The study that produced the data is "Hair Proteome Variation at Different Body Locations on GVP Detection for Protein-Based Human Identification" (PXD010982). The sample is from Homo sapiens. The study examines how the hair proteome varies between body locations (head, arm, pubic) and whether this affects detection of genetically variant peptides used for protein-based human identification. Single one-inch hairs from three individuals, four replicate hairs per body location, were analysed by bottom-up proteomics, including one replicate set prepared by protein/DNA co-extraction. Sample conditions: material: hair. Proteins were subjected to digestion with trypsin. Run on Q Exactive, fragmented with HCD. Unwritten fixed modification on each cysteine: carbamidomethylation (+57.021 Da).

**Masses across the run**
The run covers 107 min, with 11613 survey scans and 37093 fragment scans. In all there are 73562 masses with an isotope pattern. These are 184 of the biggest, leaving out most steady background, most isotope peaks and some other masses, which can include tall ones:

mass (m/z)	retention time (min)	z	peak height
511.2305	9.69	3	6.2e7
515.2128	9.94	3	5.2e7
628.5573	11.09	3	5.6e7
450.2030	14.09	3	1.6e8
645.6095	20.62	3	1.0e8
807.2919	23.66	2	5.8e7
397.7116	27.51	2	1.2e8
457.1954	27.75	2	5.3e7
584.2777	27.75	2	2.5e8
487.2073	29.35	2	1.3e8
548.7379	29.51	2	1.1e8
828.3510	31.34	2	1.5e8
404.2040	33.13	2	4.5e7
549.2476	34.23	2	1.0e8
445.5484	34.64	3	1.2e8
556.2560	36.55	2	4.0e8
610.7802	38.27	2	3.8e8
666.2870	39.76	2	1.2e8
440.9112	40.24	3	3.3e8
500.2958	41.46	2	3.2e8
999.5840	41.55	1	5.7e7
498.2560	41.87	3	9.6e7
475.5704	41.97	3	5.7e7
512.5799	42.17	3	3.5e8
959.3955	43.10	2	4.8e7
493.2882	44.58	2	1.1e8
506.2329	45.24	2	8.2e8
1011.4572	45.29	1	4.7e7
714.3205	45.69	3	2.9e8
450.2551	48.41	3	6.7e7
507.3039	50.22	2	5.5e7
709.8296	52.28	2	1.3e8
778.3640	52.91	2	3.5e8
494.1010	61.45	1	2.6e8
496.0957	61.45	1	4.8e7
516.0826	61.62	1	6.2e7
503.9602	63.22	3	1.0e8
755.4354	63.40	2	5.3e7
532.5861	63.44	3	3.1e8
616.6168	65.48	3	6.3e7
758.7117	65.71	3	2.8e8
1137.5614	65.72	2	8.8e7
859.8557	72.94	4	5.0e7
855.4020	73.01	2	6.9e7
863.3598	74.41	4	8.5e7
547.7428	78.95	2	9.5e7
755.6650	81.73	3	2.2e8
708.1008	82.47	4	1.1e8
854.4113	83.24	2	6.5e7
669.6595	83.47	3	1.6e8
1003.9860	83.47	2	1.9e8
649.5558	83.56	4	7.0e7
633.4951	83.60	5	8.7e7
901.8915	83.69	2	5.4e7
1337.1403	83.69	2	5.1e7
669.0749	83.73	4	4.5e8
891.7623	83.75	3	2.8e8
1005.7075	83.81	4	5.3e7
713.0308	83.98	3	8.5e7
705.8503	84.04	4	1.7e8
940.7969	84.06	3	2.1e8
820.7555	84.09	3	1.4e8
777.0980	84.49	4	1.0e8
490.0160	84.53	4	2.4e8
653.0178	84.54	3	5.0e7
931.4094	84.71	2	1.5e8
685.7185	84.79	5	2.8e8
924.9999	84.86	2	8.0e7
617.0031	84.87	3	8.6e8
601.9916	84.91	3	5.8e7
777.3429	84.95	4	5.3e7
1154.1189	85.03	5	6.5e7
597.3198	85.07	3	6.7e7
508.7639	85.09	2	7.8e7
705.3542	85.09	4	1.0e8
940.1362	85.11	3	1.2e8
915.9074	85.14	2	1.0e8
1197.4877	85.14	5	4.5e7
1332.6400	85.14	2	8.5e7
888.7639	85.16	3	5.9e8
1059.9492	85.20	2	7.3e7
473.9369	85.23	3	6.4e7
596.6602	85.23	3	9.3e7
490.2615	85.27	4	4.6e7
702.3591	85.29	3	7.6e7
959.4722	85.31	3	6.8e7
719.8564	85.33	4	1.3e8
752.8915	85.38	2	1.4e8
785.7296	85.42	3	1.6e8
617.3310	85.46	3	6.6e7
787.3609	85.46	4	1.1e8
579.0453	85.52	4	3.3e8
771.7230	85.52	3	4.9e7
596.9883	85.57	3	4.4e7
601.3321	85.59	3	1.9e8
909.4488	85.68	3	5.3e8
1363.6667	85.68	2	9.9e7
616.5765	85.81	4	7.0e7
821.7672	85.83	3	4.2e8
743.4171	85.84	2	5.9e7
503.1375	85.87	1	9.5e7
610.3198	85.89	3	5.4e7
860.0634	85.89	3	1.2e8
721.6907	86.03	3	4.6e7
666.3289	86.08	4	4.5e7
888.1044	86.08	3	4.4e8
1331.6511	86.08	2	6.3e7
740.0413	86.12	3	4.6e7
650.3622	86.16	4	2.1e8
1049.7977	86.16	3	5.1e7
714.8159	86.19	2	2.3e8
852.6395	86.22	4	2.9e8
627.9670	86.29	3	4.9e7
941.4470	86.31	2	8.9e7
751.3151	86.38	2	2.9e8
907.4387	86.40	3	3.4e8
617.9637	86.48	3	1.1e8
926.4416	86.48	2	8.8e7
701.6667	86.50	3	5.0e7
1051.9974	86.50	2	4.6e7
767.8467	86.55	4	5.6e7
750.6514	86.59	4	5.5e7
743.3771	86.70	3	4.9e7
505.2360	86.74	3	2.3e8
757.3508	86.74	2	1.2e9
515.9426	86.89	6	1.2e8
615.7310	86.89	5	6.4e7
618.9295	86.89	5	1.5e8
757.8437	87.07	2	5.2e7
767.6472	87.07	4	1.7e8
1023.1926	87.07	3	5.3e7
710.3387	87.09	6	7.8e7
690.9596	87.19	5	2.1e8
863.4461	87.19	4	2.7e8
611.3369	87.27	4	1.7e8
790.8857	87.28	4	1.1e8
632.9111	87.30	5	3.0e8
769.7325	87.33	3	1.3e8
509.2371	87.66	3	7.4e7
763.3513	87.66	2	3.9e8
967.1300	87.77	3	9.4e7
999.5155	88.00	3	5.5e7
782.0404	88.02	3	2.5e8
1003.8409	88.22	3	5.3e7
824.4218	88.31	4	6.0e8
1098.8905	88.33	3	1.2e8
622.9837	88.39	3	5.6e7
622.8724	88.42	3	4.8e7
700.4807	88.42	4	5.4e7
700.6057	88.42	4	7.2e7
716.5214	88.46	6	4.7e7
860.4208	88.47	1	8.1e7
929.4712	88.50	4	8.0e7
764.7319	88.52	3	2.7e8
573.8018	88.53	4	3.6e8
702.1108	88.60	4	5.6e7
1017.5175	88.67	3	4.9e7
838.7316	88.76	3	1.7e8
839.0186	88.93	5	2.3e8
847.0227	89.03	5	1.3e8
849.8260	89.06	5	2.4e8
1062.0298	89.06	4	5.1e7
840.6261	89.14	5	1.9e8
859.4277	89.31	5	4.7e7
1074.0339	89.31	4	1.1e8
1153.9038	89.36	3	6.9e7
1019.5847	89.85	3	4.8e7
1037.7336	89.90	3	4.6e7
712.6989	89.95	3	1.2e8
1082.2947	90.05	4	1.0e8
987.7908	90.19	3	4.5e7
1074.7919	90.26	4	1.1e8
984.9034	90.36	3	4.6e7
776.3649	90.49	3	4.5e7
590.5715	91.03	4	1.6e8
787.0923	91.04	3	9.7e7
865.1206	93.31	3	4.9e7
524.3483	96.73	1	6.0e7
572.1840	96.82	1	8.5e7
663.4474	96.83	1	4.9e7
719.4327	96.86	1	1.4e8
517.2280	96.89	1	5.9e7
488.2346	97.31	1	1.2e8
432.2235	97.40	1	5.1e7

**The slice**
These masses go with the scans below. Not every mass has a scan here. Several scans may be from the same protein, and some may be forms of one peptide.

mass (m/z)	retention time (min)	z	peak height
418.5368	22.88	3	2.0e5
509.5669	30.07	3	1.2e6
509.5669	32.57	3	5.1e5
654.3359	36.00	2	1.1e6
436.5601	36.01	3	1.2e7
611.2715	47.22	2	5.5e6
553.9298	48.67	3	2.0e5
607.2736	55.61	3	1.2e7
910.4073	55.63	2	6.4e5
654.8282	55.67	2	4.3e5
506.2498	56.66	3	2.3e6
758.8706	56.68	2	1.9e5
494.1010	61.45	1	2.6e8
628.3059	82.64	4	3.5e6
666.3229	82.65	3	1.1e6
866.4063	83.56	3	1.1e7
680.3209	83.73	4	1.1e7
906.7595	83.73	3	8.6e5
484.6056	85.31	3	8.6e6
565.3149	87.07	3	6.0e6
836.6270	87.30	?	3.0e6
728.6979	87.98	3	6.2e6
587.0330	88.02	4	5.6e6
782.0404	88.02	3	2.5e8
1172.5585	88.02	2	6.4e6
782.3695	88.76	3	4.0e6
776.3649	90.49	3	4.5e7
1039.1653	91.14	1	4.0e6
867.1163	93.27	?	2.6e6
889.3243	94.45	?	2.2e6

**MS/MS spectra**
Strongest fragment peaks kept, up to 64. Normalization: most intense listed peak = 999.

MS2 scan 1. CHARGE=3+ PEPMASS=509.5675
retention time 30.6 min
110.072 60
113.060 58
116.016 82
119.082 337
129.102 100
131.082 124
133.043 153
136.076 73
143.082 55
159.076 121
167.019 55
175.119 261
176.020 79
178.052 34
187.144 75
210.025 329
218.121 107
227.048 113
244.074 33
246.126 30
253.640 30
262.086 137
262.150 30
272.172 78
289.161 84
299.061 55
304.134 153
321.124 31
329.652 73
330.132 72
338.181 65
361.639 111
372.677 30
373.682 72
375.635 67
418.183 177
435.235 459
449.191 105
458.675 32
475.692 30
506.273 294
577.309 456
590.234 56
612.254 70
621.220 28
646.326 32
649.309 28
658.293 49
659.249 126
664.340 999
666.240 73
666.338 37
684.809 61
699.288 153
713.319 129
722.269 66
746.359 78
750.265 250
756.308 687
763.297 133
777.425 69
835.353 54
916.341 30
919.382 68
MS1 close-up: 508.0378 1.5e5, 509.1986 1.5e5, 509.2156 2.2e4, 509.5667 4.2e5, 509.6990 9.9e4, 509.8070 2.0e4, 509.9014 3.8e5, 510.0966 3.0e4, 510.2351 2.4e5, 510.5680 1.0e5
Ion assignments: 131.082 = a2, 133.043 = Imm-C(cam), 136.076 = Imm-Y, 143.082 = int. AA, 159.076 = b2, 175.119 = y1, 218.121 = y3²⁺, 253.640 = y4²⁺, 289.161 = y5²⁺, 338.181 = y2, 375.635 = b6²⁺, 435.235 = y3, 475.692 = b8²⁺, 506.273 = y4, 577.309 = y5, 590.234 = b5, 646.326 = y6-H2O, 664.340 = y6, 684.809 = y11²⁺, 713.319 = y12²⁺, 722.269 = a6, 750.265 = b6, 777.425 = y7
Peptide: TGN[+0.9840]RCCISAAPYR (90%)

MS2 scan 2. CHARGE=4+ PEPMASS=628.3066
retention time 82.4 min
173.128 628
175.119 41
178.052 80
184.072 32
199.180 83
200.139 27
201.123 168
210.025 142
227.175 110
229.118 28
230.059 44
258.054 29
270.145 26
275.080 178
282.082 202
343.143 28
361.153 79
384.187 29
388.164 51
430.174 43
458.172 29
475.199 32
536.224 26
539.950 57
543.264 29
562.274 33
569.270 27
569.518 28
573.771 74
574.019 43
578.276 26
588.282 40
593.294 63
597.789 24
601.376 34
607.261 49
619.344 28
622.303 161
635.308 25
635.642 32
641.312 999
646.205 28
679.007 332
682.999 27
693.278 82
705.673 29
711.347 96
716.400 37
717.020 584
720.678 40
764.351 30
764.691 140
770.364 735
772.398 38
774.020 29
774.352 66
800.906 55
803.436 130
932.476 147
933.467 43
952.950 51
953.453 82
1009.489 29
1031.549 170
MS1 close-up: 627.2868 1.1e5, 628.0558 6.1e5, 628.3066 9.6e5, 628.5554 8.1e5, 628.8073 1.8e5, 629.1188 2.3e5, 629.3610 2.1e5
Ion assignments: 173.128 = a2, 175.119 = y1, 201.123 = b2, 275.080 = int. CN, 343.143 = b3-H2O, 361.153 = b3, 388.164 = int. LCN, 458.172 = b4-NH3, 475.199 = b4, 536.224 = y5, 539.950 = y16³⁺, 562.274 = y11²⁺, 588.282 = b5, 593.294 = y17³⁺, 597.789 = y12²⁺, 607.261 = y6, 622.303 = y18³⁺, 641.312 = y19³⁺, 679.007 = y20³⁺, 717.020 = y21³⁺, 770.364 = y22³⁺, 772.398 = y15-NH3²⁺, 800.906 = y16-NH3²⁺, 952.950 = y19-NH3²⁺, 953.453 = y19-NH3²⁺ isotope, 1009.489 = y20-NH3²⁺
Peptide: SLCNLGSCGPRIAVGGFRAGSCGR as its M+1 isotope (99%)

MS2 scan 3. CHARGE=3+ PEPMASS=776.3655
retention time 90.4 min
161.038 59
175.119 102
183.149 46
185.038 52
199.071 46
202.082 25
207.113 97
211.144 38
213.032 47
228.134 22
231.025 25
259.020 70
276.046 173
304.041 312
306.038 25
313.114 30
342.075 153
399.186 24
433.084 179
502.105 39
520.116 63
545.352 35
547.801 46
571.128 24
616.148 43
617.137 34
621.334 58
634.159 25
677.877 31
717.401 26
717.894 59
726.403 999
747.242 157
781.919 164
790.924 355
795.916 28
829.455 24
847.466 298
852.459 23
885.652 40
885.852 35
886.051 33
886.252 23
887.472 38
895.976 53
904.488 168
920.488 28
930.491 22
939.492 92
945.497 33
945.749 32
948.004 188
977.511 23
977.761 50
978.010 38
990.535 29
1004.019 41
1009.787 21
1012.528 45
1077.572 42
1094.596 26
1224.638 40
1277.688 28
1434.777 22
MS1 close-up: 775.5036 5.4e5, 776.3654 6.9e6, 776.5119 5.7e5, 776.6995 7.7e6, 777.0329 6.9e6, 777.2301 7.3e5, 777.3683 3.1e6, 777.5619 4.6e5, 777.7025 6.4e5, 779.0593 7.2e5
Ion assignments: none made
Peptide: no peptide assigned

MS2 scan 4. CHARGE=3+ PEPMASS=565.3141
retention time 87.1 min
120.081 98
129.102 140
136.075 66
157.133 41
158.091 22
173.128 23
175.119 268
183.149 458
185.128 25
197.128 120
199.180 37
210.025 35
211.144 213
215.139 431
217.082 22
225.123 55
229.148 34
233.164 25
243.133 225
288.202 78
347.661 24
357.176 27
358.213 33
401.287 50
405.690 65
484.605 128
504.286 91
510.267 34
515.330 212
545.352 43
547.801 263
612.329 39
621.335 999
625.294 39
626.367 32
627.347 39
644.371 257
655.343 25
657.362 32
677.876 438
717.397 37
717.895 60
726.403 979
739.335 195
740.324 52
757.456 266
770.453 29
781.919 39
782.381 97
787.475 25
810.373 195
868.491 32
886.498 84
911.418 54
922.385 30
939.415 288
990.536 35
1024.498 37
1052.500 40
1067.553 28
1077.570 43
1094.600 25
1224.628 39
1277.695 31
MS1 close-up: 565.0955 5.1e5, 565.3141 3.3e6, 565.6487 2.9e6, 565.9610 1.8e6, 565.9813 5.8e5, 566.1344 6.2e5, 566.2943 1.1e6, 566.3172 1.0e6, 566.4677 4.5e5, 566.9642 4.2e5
Ion assignments: 120.081 = Imm-F, 136.075 = Imm-Y, 158.091 = y1-NH3, 175.119 = y1, 183.149 = int. PL-CO, 211.144 = int. PL, 215.139 = a2, 225.123 = b2-H2O, 243.133 = b2, 358.213 = int. PLF, 484.605 = y12³⁺, 504.286 = y8²⁺, 545.352 = y4, 547.801 = y9²⁺, 612.329 = y10-H2O²⁺, 621.335 = y10²⁺, 657.362 = y5-NH3, 677.876 = y11²⁺, 717.397 = y12-H2O²⁺, 717.895 = y12-NH3²⁺, 726.403 = y12²⁺, 770.453 = y6-NH3, 781.919 = y13-H2O²⁺, 787.475 = y6, 990.536 = y8-NH3, 1077.570 = y9-NH3, 1094.600 = y9, 1224.628 = y10-NH3
Peptide: LEPLFSGYIETLRR (99%)

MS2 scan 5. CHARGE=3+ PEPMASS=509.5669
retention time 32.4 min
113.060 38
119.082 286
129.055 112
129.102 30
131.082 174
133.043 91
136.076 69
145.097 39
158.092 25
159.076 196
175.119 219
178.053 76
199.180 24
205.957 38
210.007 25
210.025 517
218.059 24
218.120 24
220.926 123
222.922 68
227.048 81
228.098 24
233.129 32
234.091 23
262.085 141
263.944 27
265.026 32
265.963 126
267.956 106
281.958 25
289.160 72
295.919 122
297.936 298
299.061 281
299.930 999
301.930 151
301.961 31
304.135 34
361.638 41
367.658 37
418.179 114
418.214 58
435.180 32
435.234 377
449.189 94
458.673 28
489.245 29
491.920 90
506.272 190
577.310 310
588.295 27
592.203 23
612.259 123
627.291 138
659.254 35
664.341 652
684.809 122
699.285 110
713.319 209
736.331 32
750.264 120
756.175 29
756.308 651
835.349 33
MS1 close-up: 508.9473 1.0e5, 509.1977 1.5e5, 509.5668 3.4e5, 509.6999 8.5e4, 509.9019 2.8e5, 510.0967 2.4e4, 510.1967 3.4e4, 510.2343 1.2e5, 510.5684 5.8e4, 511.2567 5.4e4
The same precursor as scan 1, but 2 min later. The peaks in common include that scan's y3, y3²⁺, y4, y5, y5²⁺, y6, y11²⁺ and y12²⁺.
Ion assignments: 131.082 = a2, 133.043 = Imm-C(cam), 136.076 = Imm-Y, 158.092 = y1-NH3, 159.076 = b2, 175.119 = y1, 218.120 = y3²⁺, 289.160 = y5²⁺, 435.234 = y3, 489.245 = y4-NH3, 506.272 = y4, 577.310 = y5, 627.291 = y10²⁺, 664.341 = y6, 684.809 = y11²⁺, 713.319 = y12²⁺, 750.264 = b6
Peptide: TGN[+0.9840]RCCISAAPYR (99%)

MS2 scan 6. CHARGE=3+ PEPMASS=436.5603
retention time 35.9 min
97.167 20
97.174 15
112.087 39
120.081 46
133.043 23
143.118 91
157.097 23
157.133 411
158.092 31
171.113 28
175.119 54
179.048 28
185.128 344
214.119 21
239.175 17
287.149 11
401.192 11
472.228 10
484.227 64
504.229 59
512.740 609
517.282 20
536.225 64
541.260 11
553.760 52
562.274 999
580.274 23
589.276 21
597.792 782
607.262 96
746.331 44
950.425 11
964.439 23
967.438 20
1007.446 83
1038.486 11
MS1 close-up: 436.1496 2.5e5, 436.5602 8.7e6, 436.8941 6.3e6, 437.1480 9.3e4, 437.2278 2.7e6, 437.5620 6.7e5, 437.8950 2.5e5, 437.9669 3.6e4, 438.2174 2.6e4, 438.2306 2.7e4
Ion assignments: 112.087 = Imm-R-NH3, 120.081 = Imm-F, 133.043 = Imm-C(cam), 143.118 = int. AV-CO, 157.097 = int. VG, 157.133 = a2, 158.092 = y1-NH3, 171.113 = int. AV, 175.119 = y1, 185.128 = b2, 214.119 = int. VGG, 484.227 = y9²⁺, 504.229 = y10-NH3²⁺, 512.740 = y10²⁺, 536.225 = y5, 553.760 = y11-NH3²⁺, 562.274 = y11²⁺, 589.276 = y12-NH3²⁺, 597.792 = y12²⁺, 607.262 = y6, 746.331 = y7-NH3, 950.425 = y9-NH3, 1007.446 = y10-NH3
Peptide: IAVGGFRAGSCGR (99%)

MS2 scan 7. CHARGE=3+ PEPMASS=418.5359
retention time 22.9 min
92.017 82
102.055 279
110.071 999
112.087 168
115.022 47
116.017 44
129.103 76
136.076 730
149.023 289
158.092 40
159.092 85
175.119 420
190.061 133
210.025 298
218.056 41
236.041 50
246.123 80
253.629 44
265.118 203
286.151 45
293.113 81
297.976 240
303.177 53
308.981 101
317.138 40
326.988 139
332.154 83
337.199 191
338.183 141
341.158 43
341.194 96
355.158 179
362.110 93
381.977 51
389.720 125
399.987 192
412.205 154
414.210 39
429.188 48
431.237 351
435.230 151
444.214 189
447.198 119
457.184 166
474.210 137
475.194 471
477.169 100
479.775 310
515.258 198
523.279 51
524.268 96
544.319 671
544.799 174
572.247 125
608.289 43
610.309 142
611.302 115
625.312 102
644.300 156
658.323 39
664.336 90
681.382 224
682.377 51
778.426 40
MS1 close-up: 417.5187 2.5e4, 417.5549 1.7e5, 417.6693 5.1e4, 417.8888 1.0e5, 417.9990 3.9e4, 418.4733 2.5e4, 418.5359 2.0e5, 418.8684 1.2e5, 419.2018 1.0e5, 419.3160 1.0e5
Compared with scan 5, this peptide measures about 273.09 Da lighter. Shared peaks include scan 5's y1, y3 and y6. Shifted by that mass: scan 5's b6 to 477.169 (b3 here).
Ion assignments: 112.087 = Imm-R-NH3, 136.076 = Imm-Y, 158.092 = y1-NH3, 175.119 = y1, 317.138 = b2, 338.183 = y2, 435.230 = y3, 477.169 = b3, 572.247 = b4-H2O, 664.336 = y6
Peptide: RCCISAAPYR (55%)

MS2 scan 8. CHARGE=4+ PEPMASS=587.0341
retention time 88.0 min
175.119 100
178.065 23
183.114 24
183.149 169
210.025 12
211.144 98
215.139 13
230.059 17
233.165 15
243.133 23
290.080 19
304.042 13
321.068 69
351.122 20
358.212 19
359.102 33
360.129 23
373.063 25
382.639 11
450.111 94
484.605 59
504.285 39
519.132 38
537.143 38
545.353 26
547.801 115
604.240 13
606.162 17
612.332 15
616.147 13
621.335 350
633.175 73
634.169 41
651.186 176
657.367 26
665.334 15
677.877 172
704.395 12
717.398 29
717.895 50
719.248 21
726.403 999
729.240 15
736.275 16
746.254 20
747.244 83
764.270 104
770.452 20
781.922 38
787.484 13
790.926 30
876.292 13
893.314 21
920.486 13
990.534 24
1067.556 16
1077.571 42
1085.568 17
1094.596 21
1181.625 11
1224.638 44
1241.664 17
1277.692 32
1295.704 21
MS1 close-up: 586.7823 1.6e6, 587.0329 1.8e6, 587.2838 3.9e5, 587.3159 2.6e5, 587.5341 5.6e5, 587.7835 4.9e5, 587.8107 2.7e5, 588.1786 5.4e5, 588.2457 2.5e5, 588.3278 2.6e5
Ion assignments: 175.119 = y1, 183.149 = int. PL-CO, 211.144 = int. PL, 215.139 = int. TL, 243.133 = int. LE, 290.080 = int. CE, 321.068 = b2, 358.212 = int. PLF, 450.111 = b3, 484.605 = y12³⁺, 504.285 = y8²⁺, 519.132 = b4-H2O, 537.143 = b4, 545.353 = y4, 547.801 = y9²⁺, 612.332 = y10-H2O²⁺, 621.335 = y10²⁺, 633.175 = b5-H2O, 651.186 = b5, 657.367 = y5-NH3, 677.877 = y11²⁺, 717.398 = y12-H2O²⁺, 717.895 = y12-NH3²⁺, 726.403 = y12²⁺, 736.275 = a6, 746.254 = b6-H2O, 747.244 = b6-NH3, 764.270 = b6, 770.452 = y6-NH3, 781.922 = y13-H2O²⁺, 787.484 = y6, 790.926 = y13²⁺, 876.292 = b7-NH3, 893.314 = b7, 990.534 = y8-NH3, 1077.571 = y9-NH3, 1094.596 = y9, 1224.638 = y10-NH3, 1241.664 = y10
Peptide: CCESNLEPLFSGYIETLRR as its M+1 isotope (99%)

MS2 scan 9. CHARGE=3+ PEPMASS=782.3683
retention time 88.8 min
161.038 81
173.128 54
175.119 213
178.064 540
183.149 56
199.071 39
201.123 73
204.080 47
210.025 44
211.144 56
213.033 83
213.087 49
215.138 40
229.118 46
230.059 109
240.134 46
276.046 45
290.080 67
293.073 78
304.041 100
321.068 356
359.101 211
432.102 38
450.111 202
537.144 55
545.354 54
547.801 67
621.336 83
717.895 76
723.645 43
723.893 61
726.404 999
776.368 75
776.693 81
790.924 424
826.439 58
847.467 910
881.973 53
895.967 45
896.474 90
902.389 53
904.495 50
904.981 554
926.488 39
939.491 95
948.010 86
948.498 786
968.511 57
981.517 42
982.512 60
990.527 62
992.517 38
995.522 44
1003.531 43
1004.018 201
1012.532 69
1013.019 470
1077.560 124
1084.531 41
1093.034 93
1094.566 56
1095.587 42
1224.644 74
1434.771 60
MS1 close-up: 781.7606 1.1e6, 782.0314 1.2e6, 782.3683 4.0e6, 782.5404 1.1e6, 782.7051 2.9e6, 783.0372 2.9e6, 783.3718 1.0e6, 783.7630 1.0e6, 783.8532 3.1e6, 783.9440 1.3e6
Against scan 4, this peptide measures about 651.16 Da heavier. Shared peaks include scan 4's y1, y4, y9²⁺, y10²⁺ and y12²⁺.
Ion assignments: 175.119 = y1, 183.149 = int. PL-CO, 201.123 = int. N[+0.9840]L-CO, 211.144 = int. PL, 215.138 = int. TL, 229.118 = int. N[+0.9840]L, 290.080 = int. CE, 293.073 = a2, 321.068 = b2, 432.102 = b3-H2O, 450.111 = b3, 537.144 = b4, 545.354 = y4, 547.801 = y9²⁺, 621.336 = y10²⁺, 717.895 = y12-NH3²⁺, 726.404 = y12²⁺, 776.368 = prec-H2O³⁺, 776.693 = prec-NH3³⁺, 790.924 = y13²⁺, 847.467 = y14²⁺, 895.967 = y15-H2O²⁺, 896.474 = y15-NH3²⁺, 904.981 = y15²⁺, 939.491 = y16-H2O²⁺, 948.498 = y16²⁺, 1004.018 = y17-H2O²⁺, 1013.019 = y17²⁺, 1077.560 = y9-NH3, 1093.034 = y18²⁺, 1224.644 = y10-NH3, 1434.771 = y12-NH3
Peptide: CCESN[+0.9840]LEPLFSGYIETLRR (99%)

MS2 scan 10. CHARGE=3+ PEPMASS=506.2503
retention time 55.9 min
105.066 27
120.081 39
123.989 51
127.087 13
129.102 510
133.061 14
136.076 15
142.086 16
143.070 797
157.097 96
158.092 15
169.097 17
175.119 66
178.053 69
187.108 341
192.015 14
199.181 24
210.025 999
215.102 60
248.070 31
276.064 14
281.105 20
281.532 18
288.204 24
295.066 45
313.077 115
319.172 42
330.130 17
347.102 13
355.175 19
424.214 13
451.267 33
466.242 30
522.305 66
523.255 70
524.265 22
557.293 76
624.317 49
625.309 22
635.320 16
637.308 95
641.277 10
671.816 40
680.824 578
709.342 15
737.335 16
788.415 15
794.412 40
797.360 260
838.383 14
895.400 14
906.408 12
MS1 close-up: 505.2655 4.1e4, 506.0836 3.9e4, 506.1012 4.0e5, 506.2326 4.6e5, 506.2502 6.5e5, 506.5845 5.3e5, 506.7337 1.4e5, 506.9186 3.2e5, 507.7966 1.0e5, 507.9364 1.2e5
Ion assignments: 120.081 = Imm-F, 129.102 = a2, 136.076 = Imm-Y, 157.097 = b2, 158.092 = y1-NH3, 175.119 = y1, 319.172 = y3, 466.242 = y4, 557.293 = y10²⁺, 637.308 = y11²⁺, 671.816 = b13²⁺, 680.824 = y12²⁺, 794.412 = y8
Peptide: GVSCYRGLTGFGSR (99%)

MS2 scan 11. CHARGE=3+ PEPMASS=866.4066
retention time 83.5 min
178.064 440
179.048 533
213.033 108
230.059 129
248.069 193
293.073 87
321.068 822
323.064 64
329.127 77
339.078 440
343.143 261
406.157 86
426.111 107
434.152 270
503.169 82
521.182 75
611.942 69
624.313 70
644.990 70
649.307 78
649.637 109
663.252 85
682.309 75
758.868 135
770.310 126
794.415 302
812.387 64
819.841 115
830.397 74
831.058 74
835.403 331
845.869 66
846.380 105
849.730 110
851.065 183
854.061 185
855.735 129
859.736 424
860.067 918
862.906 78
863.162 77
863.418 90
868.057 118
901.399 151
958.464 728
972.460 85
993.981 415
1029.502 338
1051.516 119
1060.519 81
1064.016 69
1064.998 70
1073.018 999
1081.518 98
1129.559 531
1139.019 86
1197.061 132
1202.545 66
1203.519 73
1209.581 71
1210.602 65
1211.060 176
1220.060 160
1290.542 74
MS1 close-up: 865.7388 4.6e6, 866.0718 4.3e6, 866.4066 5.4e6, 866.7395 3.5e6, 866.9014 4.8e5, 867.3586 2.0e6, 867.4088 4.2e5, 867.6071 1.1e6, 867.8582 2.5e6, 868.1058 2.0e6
Ion assignments: 230.059 = int. SC-H2O, 248.069 = int. SC, 293.073 = a2, 321.068 = b2, 406.157 = a3, 434.152 = b3, 503.169 = b4-H2O, 521.182 = b4, 624.313 = y6, 663.252 = b6, 758.868 = y14²⁺, 794.415 = y8, 859.736 = prec-H2O³⁺, 860.067 = prec-NH3³⁺, 901.399 = b15²⁺, 958.464 = y17-NH3²⁺, 993.981 = y18-NH3²⁺, 1029.502 = y19-NH3²⁺, 1073.018 = y20-NH3²⁺, 1129.559 = y21-NH3²⁺, 1139.019 = b20²⁺, 1209.581 = y22-NH3²⁺
Peptide: CCISAAPYRGVSCYRGLTGFGSR as its M+2 isotope (90%)

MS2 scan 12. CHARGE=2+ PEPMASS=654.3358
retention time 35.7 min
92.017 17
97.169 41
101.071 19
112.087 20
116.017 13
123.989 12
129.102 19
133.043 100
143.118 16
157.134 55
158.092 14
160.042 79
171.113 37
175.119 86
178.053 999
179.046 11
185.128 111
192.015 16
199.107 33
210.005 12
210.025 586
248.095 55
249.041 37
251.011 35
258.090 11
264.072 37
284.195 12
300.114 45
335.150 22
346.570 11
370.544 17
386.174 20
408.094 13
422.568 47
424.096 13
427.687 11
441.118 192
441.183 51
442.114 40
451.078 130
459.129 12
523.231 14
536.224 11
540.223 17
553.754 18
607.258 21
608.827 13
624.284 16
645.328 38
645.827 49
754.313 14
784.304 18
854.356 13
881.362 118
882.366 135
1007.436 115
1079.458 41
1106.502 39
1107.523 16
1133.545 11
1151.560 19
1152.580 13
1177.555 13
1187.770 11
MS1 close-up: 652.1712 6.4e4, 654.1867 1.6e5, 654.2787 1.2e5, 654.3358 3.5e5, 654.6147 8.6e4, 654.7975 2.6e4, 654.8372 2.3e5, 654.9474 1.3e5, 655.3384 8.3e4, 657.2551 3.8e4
Same neutral mass as scan 6, at another charge and at about the same time. The peaks in common include that scan's b2, y1, y5 and y6.
Ion assignments: 112.087 = Imm-R-NH3, 133.043 = Imm-C(cam), 157.134 = a2, 158.092 = y1-NH3, 175.119 = y1, 185.128 = b2, 284.195 = b3, 536.224 = y5, 553.754 = y11-NH3²⁺, 607.258 = y6, 645.328 = prec-H2O²⁺, 645.827 = prec-NH3²⁺, 1007.436 = y10-NH3, 1106.502 = y11-NH3, 1133.545 = b12, 1177.555 = y12-NH3
Peptide: IAVGGFRAGSCGR (90%)

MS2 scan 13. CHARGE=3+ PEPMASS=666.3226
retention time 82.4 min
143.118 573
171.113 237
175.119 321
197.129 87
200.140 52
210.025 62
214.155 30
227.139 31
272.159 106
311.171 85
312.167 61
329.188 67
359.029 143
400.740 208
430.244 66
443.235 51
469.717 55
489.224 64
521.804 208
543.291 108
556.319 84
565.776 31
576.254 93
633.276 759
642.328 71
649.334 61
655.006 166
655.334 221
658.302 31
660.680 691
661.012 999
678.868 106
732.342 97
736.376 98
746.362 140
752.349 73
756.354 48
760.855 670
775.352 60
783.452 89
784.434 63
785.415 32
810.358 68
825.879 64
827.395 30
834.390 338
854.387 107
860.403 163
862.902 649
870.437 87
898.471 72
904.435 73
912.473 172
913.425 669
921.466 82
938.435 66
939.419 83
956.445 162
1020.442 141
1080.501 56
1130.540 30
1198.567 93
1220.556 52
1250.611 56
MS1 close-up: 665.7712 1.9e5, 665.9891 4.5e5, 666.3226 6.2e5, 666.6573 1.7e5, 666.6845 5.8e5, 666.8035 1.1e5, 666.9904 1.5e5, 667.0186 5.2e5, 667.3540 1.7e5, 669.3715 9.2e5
Ion assignments: 143.118 = a2, 171.113 = b2, 175.119 = y1, 272.159 = b3, 311.171 = b4-H2O, 312.167 = y3-NH3, 329.188 = b4, 489.224 = y4, 576.254 = y5, 633.276 = y6, 732.342 = y13²⁺, 746.362 = y7, 752.349 = y14-NH3²⁺, 760.855 = y14²⁺, 825.879 = b16-NH3²⁺, 834.390 = b16²⁺, 854.387 = b17-NH3²⁺, 860.403 = y8, 862.902 = b17²⁺, 913.425 = y17²⁺, 1020.442 = y9, 1220.556 = y11, 1250.611 = b12
Peptide: GLTGFGSRSLCNLGSCGPR as its M+1 isotope (99%)

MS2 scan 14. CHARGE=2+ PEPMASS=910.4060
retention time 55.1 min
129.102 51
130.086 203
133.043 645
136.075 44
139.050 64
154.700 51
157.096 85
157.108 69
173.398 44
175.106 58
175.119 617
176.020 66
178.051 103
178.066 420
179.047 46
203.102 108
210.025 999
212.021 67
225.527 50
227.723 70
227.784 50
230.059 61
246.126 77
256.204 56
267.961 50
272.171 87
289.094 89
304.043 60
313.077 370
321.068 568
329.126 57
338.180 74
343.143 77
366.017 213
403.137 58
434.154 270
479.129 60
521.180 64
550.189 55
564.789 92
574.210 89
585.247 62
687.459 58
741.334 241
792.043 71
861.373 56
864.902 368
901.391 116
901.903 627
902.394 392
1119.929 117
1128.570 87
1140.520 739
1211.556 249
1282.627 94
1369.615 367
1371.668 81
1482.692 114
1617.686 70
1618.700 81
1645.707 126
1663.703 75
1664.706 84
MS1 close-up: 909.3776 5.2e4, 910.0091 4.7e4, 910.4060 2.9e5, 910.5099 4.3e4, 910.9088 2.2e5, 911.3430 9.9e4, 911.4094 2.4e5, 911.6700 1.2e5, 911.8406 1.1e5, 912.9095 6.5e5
Ion assignments: 129.102 = int. GV-CO, 133.043 = a1, 136.075 = Imm-Y, 157.096 = int. GV, 157.108 = y1-H2O, 175.119 = y1, 321.068 = b2, 338.180 = y2, 434.154 = b3, 521.180 = b4, 574.210 = b5-H2O, 585.247 = y4, 741.334 = y6, 901.391 = prec-H2O²⁺, 901.903 = prec-NH3²⁺, 1140.520 = y9-NH3, 1211.556 = y10-NH3, 1369.615 = y12-NH3, 1482.692 = y13-NH3, 1645.707 = b14
Peptide: CCISAAPYRGVSCYR (99%)

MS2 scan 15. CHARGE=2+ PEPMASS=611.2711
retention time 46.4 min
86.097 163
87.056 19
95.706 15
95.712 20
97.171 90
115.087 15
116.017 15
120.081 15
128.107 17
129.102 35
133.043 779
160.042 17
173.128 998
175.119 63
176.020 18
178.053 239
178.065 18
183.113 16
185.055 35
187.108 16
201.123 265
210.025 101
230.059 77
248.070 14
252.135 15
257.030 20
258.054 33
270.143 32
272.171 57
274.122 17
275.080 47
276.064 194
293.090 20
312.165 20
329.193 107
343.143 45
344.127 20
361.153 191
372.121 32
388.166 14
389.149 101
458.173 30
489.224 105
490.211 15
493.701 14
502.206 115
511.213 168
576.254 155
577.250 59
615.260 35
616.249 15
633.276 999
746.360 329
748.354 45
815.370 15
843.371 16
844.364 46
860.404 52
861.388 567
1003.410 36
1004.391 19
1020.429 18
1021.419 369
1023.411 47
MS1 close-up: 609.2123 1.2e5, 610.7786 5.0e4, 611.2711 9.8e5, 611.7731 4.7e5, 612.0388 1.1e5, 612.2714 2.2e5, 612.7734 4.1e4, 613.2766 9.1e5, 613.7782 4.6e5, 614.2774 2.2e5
Ion assignments: 86.097 = Imm-L/I, 133.043 = Imm-C(cam), 173.128 = a2, 175.119 = y1, 183.113 = b2-H2O, 201.123 = b2, 230.059 = int. SC-H2O, 248.070 = int. SC, 272.171 = y2, 274.122 = int. LC, 276.064 = int. CN[+0.9840], 312.165 = y3-NH3, 329.193 = y3, 343.143 = b3-H2O, 361.153 = b3, 389.149 = int. LCN[+0.9840], 458.173 = b4-H2O, 489.224 = y4, 502.206 = y9-H2O²⁺, 511.213 = y9²⁺, 576.254 = y5, 616.249 = y6-NH3, 633.276 = y6, 746.360 = y7, 843.371 = y8-H2O, 844.364 = y8-NH3, 861.388 = y8, 1003.410 = y9-H2O, 1004.391 = y9-NH3, 1021.419 = y9
Peptide: SLCN[+0.9840]LGSCGPR (40%)

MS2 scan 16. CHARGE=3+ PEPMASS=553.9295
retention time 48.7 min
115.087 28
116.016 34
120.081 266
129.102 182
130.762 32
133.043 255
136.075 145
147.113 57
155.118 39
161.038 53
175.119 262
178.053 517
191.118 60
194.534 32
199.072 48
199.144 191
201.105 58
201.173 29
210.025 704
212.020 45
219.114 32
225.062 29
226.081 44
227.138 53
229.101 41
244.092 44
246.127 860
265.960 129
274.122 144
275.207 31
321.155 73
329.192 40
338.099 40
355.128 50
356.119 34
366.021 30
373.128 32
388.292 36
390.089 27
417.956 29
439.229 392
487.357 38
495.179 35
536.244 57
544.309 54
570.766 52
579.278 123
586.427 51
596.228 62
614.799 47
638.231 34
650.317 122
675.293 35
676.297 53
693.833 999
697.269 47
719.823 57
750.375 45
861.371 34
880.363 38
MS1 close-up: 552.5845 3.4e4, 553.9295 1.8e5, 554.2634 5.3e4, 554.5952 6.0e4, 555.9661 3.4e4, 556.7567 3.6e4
Ion assignments: 133.043 = a1, 136.075 = Imm-Y, 175.119 = y1, 246.127 = a2, 274.122 = b2, 321.155 = y2-NH3, 570.766 = y9-NH3²⁺, 579.278 = y9²⁺, 614.799 = y10²⁺, 650.317 = y11²⁺, 693.833 = y12²⁺, 750.375 = y13²⁺
Peptide: CISAAPYRGVSCYR (90%)

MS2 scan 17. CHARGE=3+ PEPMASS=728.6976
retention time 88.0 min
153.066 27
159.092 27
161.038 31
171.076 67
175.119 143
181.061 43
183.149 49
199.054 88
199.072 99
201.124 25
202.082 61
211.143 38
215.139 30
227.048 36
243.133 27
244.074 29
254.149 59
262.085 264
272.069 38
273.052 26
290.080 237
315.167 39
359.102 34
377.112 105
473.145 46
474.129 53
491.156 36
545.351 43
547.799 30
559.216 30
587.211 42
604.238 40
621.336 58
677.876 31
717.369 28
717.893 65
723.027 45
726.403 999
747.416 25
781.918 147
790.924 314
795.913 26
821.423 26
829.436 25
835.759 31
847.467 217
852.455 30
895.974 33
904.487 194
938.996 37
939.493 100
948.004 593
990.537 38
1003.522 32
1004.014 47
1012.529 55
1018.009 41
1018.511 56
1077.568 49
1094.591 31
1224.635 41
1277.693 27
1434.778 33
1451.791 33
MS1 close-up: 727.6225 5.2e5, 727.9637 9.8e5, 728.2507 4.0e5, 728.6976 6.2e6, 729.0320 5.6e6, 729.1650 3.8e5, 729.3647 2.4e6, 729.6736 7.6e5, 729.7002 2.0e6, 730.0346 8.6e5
Relative to scan 4, the neutral mass is about 490.15 Da heavier. The peaks in common include that scan's y1, y4, y9, y9²⁺, y10²⁺, y11²⁺ and y12²⁺.
Ion assignments: 175.119 = y1, 183.149 = int. PL-CO, 202.082 = int. SN, 211.143 = int. PL, 215.139 = int. TL, 243.133 = int. LE, 262.085 = a2, 272.069 = b2-H2O, 290.080 = b2, 315.167 = int. SNL, 359.102 = b3-H2O, 377.112 = b3, 473.145 = b4-H2O, 474.129 = b4-NH3, 491.156 = b4, 545.351 = y4, 547.799 = y9²⁺, 587.211 = b5-NH3, 604.238 = b5, 621.336 = y10²⁺, 677.876 = y11²⁺, 717.893 = y12-NH3²⁺, 723.027 = prec-NH3³⁺, 726.403 = y12²⁺, 781.918 = y13-H2O²⁺, 790.924 = y13²⁺, 847.467 = y14²⁺, 895.974 = y15-NH3²⁺, 904.487 = y15²⁺, 938.996 = y16-H2O²⁺, 939.493 = y16-NH3²⁺, 948.004 = y16²⁺, 990.537 = y8-NH3, 1003.522 = y17-H2O²⁺, 1004.014 = y17-NH3²⁺, 1012.529 = y17²⁺, 1077.568 = y9-NH3, 1094.591 = y9, 1224.635 = y10-NH3, 1434.778 = y12-NH3, 1451.791 = y12
Peptide: CESNLEPLFSGYIETLRR (99%)

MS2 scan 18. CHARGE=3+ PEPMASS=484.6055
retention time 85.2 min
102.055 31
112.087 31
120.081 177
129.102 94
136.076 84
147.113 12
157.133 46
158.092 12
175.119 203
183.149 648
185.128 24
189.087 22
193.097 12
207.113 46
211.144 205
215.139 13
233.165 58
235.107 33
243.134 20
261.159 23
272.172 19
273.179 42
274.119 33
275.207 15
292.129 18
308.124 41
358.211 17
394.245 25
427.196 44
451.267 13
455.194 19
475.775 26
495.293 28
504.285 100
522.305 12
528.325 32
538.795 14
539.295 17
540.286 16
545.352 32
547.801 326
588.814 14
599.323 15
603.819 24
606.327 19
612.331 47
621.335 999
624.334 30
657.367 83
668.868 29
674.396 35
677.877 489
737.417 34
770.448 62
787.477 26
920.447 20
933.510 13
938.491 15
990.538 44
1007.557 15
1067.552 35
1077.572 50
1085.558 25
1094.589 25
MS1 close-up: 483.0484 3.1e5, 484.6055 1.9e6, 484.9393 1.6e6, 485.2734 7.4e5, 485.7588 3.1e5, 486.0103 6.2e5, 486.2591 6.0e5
Compared with scan 4, the neutral mass is about 242.13 Da lighter. Shared peaks include scan 4's y1, y4, y6, y8²⁺, y9, y9²⁺, y10²⁺ and y11²⁺.
Ion assignments: 102.055 = Imm-E, 112.087 = Imm-R-NH3, 120.081 = Imm-F, 136.076 = Imm-Y, 158.092 = y1-NH3, 175.119 = y1, 183.149 = a2, 207.113 = int. FS-CO, 211.144 = b2, 215.139 = int. TL, 233.165 = int. LF-CO, 235.107 = int. FS, 243.134 = int. IE, 261.159 = int. LF, 273.179 = y4²⁺, 274.119 = int. FSG-H2O, 292.129 = int. FSG, 308.124 = int. SGY, 358.211 = b3, 394.245 = y6²⁺, 455.194 = int. FSGY, 475.775 = y7²⁺, 504.285 = y8²⁺, 528.325 = y4-NH3, 538.795 = y9-H2O²⁺, 539.295 = y9-H2O²⁺ isotope, 545.352 = y4, 547.801 = y9²⁺, 612.331 = y10-H2O²⁺, 621.335 = y10²⁺, 657.367 = y5-NH3, 668.868 = y11-H2O²⁺, 674.396 = y5, 677.877 = y11²⁺, 770.448 = y6-NH3, 787.477 = y6, 933.510 = y7-NH3, 990.538 = y8-NH3, 1007.557 = y8, 1077.572 = y9-NH3, 1094.589 = y9
Peptide: PLFSGYIETLRR (99%)

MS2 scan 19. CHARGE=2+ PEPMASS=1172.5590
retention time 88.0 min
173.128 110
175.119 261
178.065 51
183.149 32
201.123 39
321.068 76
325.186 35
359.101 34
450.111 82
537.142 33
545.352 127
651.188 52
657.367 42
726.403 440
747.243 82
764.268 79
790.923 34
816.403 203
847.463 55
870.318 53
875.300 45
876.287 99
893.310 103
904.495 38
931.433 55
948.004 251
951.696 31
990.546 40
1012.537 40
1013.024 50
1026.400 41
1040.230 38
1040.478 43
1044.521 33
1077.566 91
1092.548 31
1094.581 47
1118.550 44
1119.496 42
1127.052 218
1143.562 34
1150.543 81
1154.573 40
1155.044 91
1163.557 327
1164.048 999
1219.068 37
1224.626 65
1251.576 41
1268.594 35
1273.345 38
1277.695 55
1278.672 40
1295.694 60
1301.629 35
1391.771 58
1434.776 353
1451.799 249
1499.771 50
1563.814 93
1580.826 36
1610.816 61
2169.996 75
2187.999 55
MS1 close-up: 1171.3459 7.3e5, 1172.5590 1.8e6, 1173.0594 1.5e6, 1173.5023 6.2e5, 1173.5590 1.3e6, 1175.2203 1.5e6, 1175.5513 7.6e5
Compared with scan 9, the neutral mass is about 0.98 Da lighter. Shared peaks include that scan's b2, b3, b4, y1, y4, y12²⁺, y13²⁺ and y14²⁺. Shifted by that mass, divided by the ion's charge: that scan's y15²⁺ to 904.495, y16²⁺ to 948.004, y18²⁺ to 1092.548.
Ion assignments: 175.119 = y1, 321.068 = b2, 450.111 = b3, 537.142 = b4, 545.352 = y4, 651.188 = b5, 657.367 = y5-NH3, 726.403 = y12²⁺, 747.243 = b6-NH3, 764.268 = b6, 790.923 = y13²⁺, 847.463 = y14²⁺, 875.300 = b7-H2O, 876.287 = b7-NH3, 893.310 = b7, 904.495 = y15²⁺, 948.004 = y16²⁺, 990.546 = y8-NH3, 1077.566 = y9-NH3, 1092.548 = y18²⁺, 1094.581 = y9, 1163.557 = prec-H2O²⁺, 1164.048 = prec-NH3²⁺, 1224.626 = y10-NH3, 1434.776 = y12-NH3, 1451.799 = y12, 1563.814 = y13-NH3, 1580.826 = y13, 2169.996 = b18
Peptide: CCESNLEPLFSGYIETLRR (99%)

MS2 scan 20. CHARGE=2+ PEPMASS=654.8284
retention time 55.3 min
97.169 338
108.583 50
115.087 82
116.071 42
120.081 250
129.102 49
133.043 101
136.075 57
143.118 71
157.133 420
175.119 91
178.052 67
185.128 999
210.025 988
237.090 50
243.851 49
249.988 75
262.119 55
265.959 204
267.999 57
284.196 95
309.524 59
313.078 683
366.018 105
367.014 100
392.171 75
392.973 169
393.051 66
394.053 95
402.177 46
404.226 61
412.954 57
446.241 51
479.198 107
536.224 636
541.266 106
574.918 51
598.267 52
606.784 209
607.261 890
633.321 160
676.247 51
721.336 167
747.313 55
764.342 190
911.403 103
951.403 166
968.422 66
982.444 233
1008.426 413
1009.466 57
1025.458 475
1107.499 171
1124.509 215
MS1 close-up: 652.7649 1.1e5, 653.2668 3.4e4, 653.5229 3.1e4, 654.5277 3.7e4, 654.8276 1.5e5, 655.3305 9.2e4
Against scan 6, the neutral mass is about 0.98 Da heavier. Recurring here: that scan's b2, y1, y5 and y6.
Ion assignments: 120.081 = Imm-F, 133.043 = Imm-C(cam), 157.133 = a2, 175.119 = y1, 185.128 = b2, 262.119 = int. GGF, 284.196 = b3, 392.171 = y3, 479.198 = y4, 536.224 = y5, 607.261 = y6, 747.313 = y7-NH3, 764.342 = y7, 911.403 = y8, 951.403 = y9-NH3, 968.422 = y9, 1008.426 = y10-NH3, 1025.458 = y10, 1107.499 = y11-NH3, 1124.509 = y11
Peptide: IAVGGFR[+0.9840]AGSCGR (90%)

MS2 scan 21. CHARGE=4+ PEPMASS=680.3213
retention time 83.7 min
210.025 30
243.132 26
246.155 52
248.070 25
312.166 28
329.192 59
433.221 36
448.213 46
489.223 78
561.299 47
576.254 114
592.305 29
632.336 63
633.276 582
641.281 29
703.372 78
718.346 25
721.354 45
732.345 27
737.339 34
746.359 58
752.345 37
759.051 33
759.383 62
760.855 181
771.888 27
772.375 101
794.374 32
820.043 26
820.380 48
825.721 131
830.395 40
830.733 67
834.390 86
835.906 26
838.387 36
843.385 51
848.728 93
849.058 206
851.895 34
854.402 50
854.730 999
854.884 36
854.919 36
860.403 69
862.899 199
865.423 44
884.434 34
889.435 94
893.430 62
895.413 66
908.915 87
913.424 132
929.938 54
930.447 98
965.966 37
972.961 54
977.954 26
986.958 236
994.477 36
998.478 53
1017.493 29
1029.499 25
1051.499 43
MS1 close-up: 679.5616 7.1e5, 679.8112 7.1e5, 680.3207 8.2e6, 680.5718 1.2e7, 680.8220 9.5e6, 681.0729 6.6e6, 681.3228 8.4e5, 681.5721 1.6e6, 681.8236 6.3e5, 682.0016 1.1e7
Ion assignments: 248.070 = int. SC, 312.166 = y3-NH3, 329.192 = y3, 489.223 = y4, 576.254 = y5, 633.276 = y6, 732.345 = y13²⁺, 746.359 = y7, 752.345 = y14-NH3²⁺, 760.855 = y14²⁺, 772.375 = y21³⁺, 825.721 = y22³⁺, 834.390 = y15²⁺, 848.728 = b24³⁺, 849.058 = b24³⁺ isotope, 854.730 = y23³⁺, 860.403 = y8, 862.899 = y16²⁺, 893.430 = b8, 913.424 = y17²⁺, 929.938 = b17²⁺, 930.447 = b17²⁺ isotope, 977.954 = b18-H2O²⁺, 986.958 = b18²⁺, 994.477 = b9, 998.478 = y19²⁺, 1051.499 = b10
Peptide: GVSCYRGLTGFGSRSLCNLGSCGPR (99%)

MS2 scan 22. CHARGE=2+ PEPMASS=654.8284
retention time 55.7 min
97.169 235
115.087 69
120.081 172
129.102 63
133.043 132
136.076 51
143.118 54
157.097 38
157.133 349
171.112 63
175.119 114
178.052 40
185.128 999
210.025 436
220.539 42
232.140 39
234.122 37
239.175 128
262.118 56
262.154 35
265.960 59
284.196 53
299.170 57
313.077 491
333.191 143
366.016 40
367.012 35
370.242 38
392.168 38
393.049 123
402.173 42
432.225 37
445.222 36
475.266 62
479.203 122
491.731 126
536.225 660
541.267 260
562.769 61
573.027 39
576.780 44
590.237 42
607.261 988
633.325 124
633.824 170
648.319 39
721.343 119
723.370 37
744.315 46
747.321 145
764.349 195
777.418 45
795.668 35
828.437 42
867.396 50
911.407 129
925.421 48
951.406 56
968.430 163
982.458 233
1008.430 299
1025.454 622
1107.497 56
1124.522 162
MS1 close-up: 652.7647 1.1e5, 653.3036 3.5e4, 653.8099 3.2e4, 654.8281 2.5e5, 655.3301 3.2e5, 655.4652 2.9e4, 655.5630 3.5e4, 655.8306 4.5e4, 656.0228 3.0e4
The same precursor as scan 20 and at about the same time. Shared peaks include scan 20's y4, y5, y6, y7, y8, y9, y10 and y11.
Ion assignments: 120.081 = Imm-F, 129.102 = int. VG-CO, 133.043 = Imm-C(cam), 143.118 = int. AV-CO, 157.097 = int. VG, 157.133 = a2, 171.112 = int. AV, 175.119 = y1, 185.128 = b2, 232.140 = y2, 262.118 = int. GGF, 284.196 = b3, 392.168 = y3, 479.203 = y4, 536.225 = y5, 562.769 = y11²⁺, 590.237 = y6-NH3, 607.261 = y6, 747.321 = y7-NH3, 764.349 = y7, 911.407 = y8, 951.406 = y9-NH3, 968.430 = y9, 1008.430 = y10-NH3, 1025.454 = y10, 1107.497 = y11-NH3, 1124.522 = y11
Peptide: IAVGGFR[+0.9840]AGSCGR (90%)

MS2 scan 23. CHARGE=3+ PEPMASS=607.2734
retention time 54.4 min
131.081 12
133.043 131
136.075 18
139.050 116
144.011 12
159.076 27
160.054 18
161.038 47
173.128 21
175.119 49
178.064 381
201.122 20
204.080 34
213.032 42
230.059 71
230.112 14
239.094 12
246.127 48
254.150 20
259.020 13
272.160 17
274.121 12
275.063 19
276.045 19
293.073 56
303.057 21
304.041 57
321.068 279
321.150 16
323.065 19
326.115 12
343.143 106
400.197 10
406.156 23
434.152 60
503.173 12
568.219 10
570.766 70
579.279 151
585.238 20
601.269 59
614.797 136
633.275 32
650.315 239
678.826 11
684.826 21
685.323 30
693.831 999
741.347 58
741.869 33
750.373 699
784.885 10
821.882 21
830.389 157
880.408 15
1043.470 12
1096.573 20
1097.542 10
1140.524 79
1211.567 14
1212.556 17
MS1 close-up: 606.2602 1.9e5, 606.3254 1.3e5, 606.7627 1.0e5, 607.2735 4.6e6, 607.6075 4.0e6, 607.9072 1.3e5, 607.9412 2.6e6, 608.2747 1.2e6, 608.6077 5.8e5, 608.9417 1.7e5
The same neutral mass as scan 14, in a different charge state. Recurring here: that scan's b2, b3, y1 and y4.
Ion assignments: 131.081 = int. SA-CO, 133.043 = a1, 136.075 = Imm-Y, 159.076 = int. SA, 173.128 = int. IS-CO, 175.119 = y1, 201.122 = int. IS, 230.112 = int. SAA, 246.127 = int. CI-CO, 254.150 = int. ISA-H2O, 272.160 = int. ISA, 274.121 = int. CI, 293.073 = a2, 303.057 = b2-H2O, 321.068 = b2, 406.156 = a3, 434.152 = b3, 503.173 = b4-H2O, 568.219 = y4-NH3, 570.766 = y9-NH3²⁺, 579.279 = y9²⁺, 585.238 = y4, 601.269 = prec-H2O³⁺, 614.797 = y10²⁺, 650.315 = y11²⁺, 684.826 = y12-H2O²⁺, 685.323 = y12-NH3²⁺, 693.831 = y12²⁺, 750.373 = y13²⁺, 821.882 = y14-NH3²⁺, 830.389 = y14²⁺, 880.408 = y7-NH3, 1043.470 = y8-NH3, 1140.524 = y9-NH3, 1211.567 = y10-NH3
Peptide: CCISAAPYRGVSCYR (99%)

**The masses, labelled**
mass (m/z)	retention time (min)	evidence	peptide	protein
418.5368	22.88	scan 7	RCCISAAPYR (uncertain)	KRT85 (or a close relative), if the peptide is right
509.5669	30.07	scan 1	TGN[+0.9840]RCCISAAPYR	KRT85 (or a close relative)
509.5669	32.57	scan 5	TGN[+0.9840]RCCISAAPYR	KRT85 (or a close relative)
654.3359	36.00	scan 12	IAVGGFRAGSCGR	KRT85 (or a close relative)
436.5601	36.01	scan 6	IAVGGFRAGSCGR	KRT85 (or a close relative)
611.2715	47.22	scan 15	SLCN[+0.9840]LGSCGPR (only a guess)	KRT85 (or a close relative), if the peptide is right
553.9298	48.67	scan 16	CISAAPYRGVSCYR	KRT85 (or a close relative)
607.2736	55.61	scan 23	CCISAAPYRGVSCYR	KRT85 (or a close relative)
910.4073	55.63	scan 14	CCISAAPYRGVSCYR	KRT85 (or a close relative)
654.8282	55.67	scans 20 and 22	IAVGGFR[+0.9840]AGSCGR	KRT85 (or a close relative)
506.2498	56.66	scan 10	GVSCYRGLTGFGSR	KRT85 (or a close relative)
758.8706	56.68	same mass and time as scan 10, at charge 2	GVSCYRGLTGFGSR	KRT85 (or a close relative)
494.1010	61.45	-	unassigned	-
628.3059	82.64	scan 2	SLCNLGSCGPRIAVGGFRAGSCGR as its M+1 isotope	KRT85 (or a close relative)
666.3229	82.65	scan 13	GLTGFGSRSLCNLGSCGPR as its M+1 isotope	KRT85 (or a close relative)
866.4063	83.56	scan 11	CCISAAPYRGVSCYRGLTGFGSR as its M+2 isotope	KRT85 (or a close relative)
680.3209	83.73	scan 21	GVSCYRGLTGFGSRSLCNLGSCGPR	KRT85 (or a close relative)
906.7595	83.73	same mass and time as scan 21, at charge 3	GVSCYRGLTGFGSRSLCNLGSCGPR	KRT85 (or a close relative)
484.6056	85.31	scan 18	PLFSGYIETLRR	KRT85 (or a close relative)
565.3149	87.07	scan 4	LEPLFSGYIETLRR	KRT85 (or a close relative)
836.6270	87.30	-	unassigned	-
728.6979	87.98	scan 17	CESNLEPLFSGYIETLRR	KRT85 (or a close relative)
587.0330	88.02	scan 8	CCESNLEPLFSGYIETLRR as its M+1 isotope	KRT85 (or a close relative)
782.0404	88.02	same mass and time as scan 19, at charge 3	CCESNLEPLFSGYIETLRR	KRT85 (or a close relative)
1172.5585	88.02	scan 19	CCESNLEPLFSGYIETLRR	KRT85 (or a close relative)
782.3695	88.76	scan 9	CCESN[+0.9840]LEPLFSGYIETLRR	KRT85 (or a close relative)
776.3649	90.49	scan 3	unassigned	-
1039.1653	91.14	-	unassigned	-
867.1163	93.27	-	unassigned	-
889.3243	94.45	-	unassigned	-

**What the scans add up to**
- Scans 1, 2, 4, 5, 6, 8, 9, 10, 11, 12, 13, 14, 16, 17, 18, 19, 20, 21, 22 and 23: 13 peptides of Keratin, type II cuticular Hb5 (KRT85, P78386). These scans cover residues 28-78 and 163-181 of its 507 residues. Scans 7 and 15 may belong here too.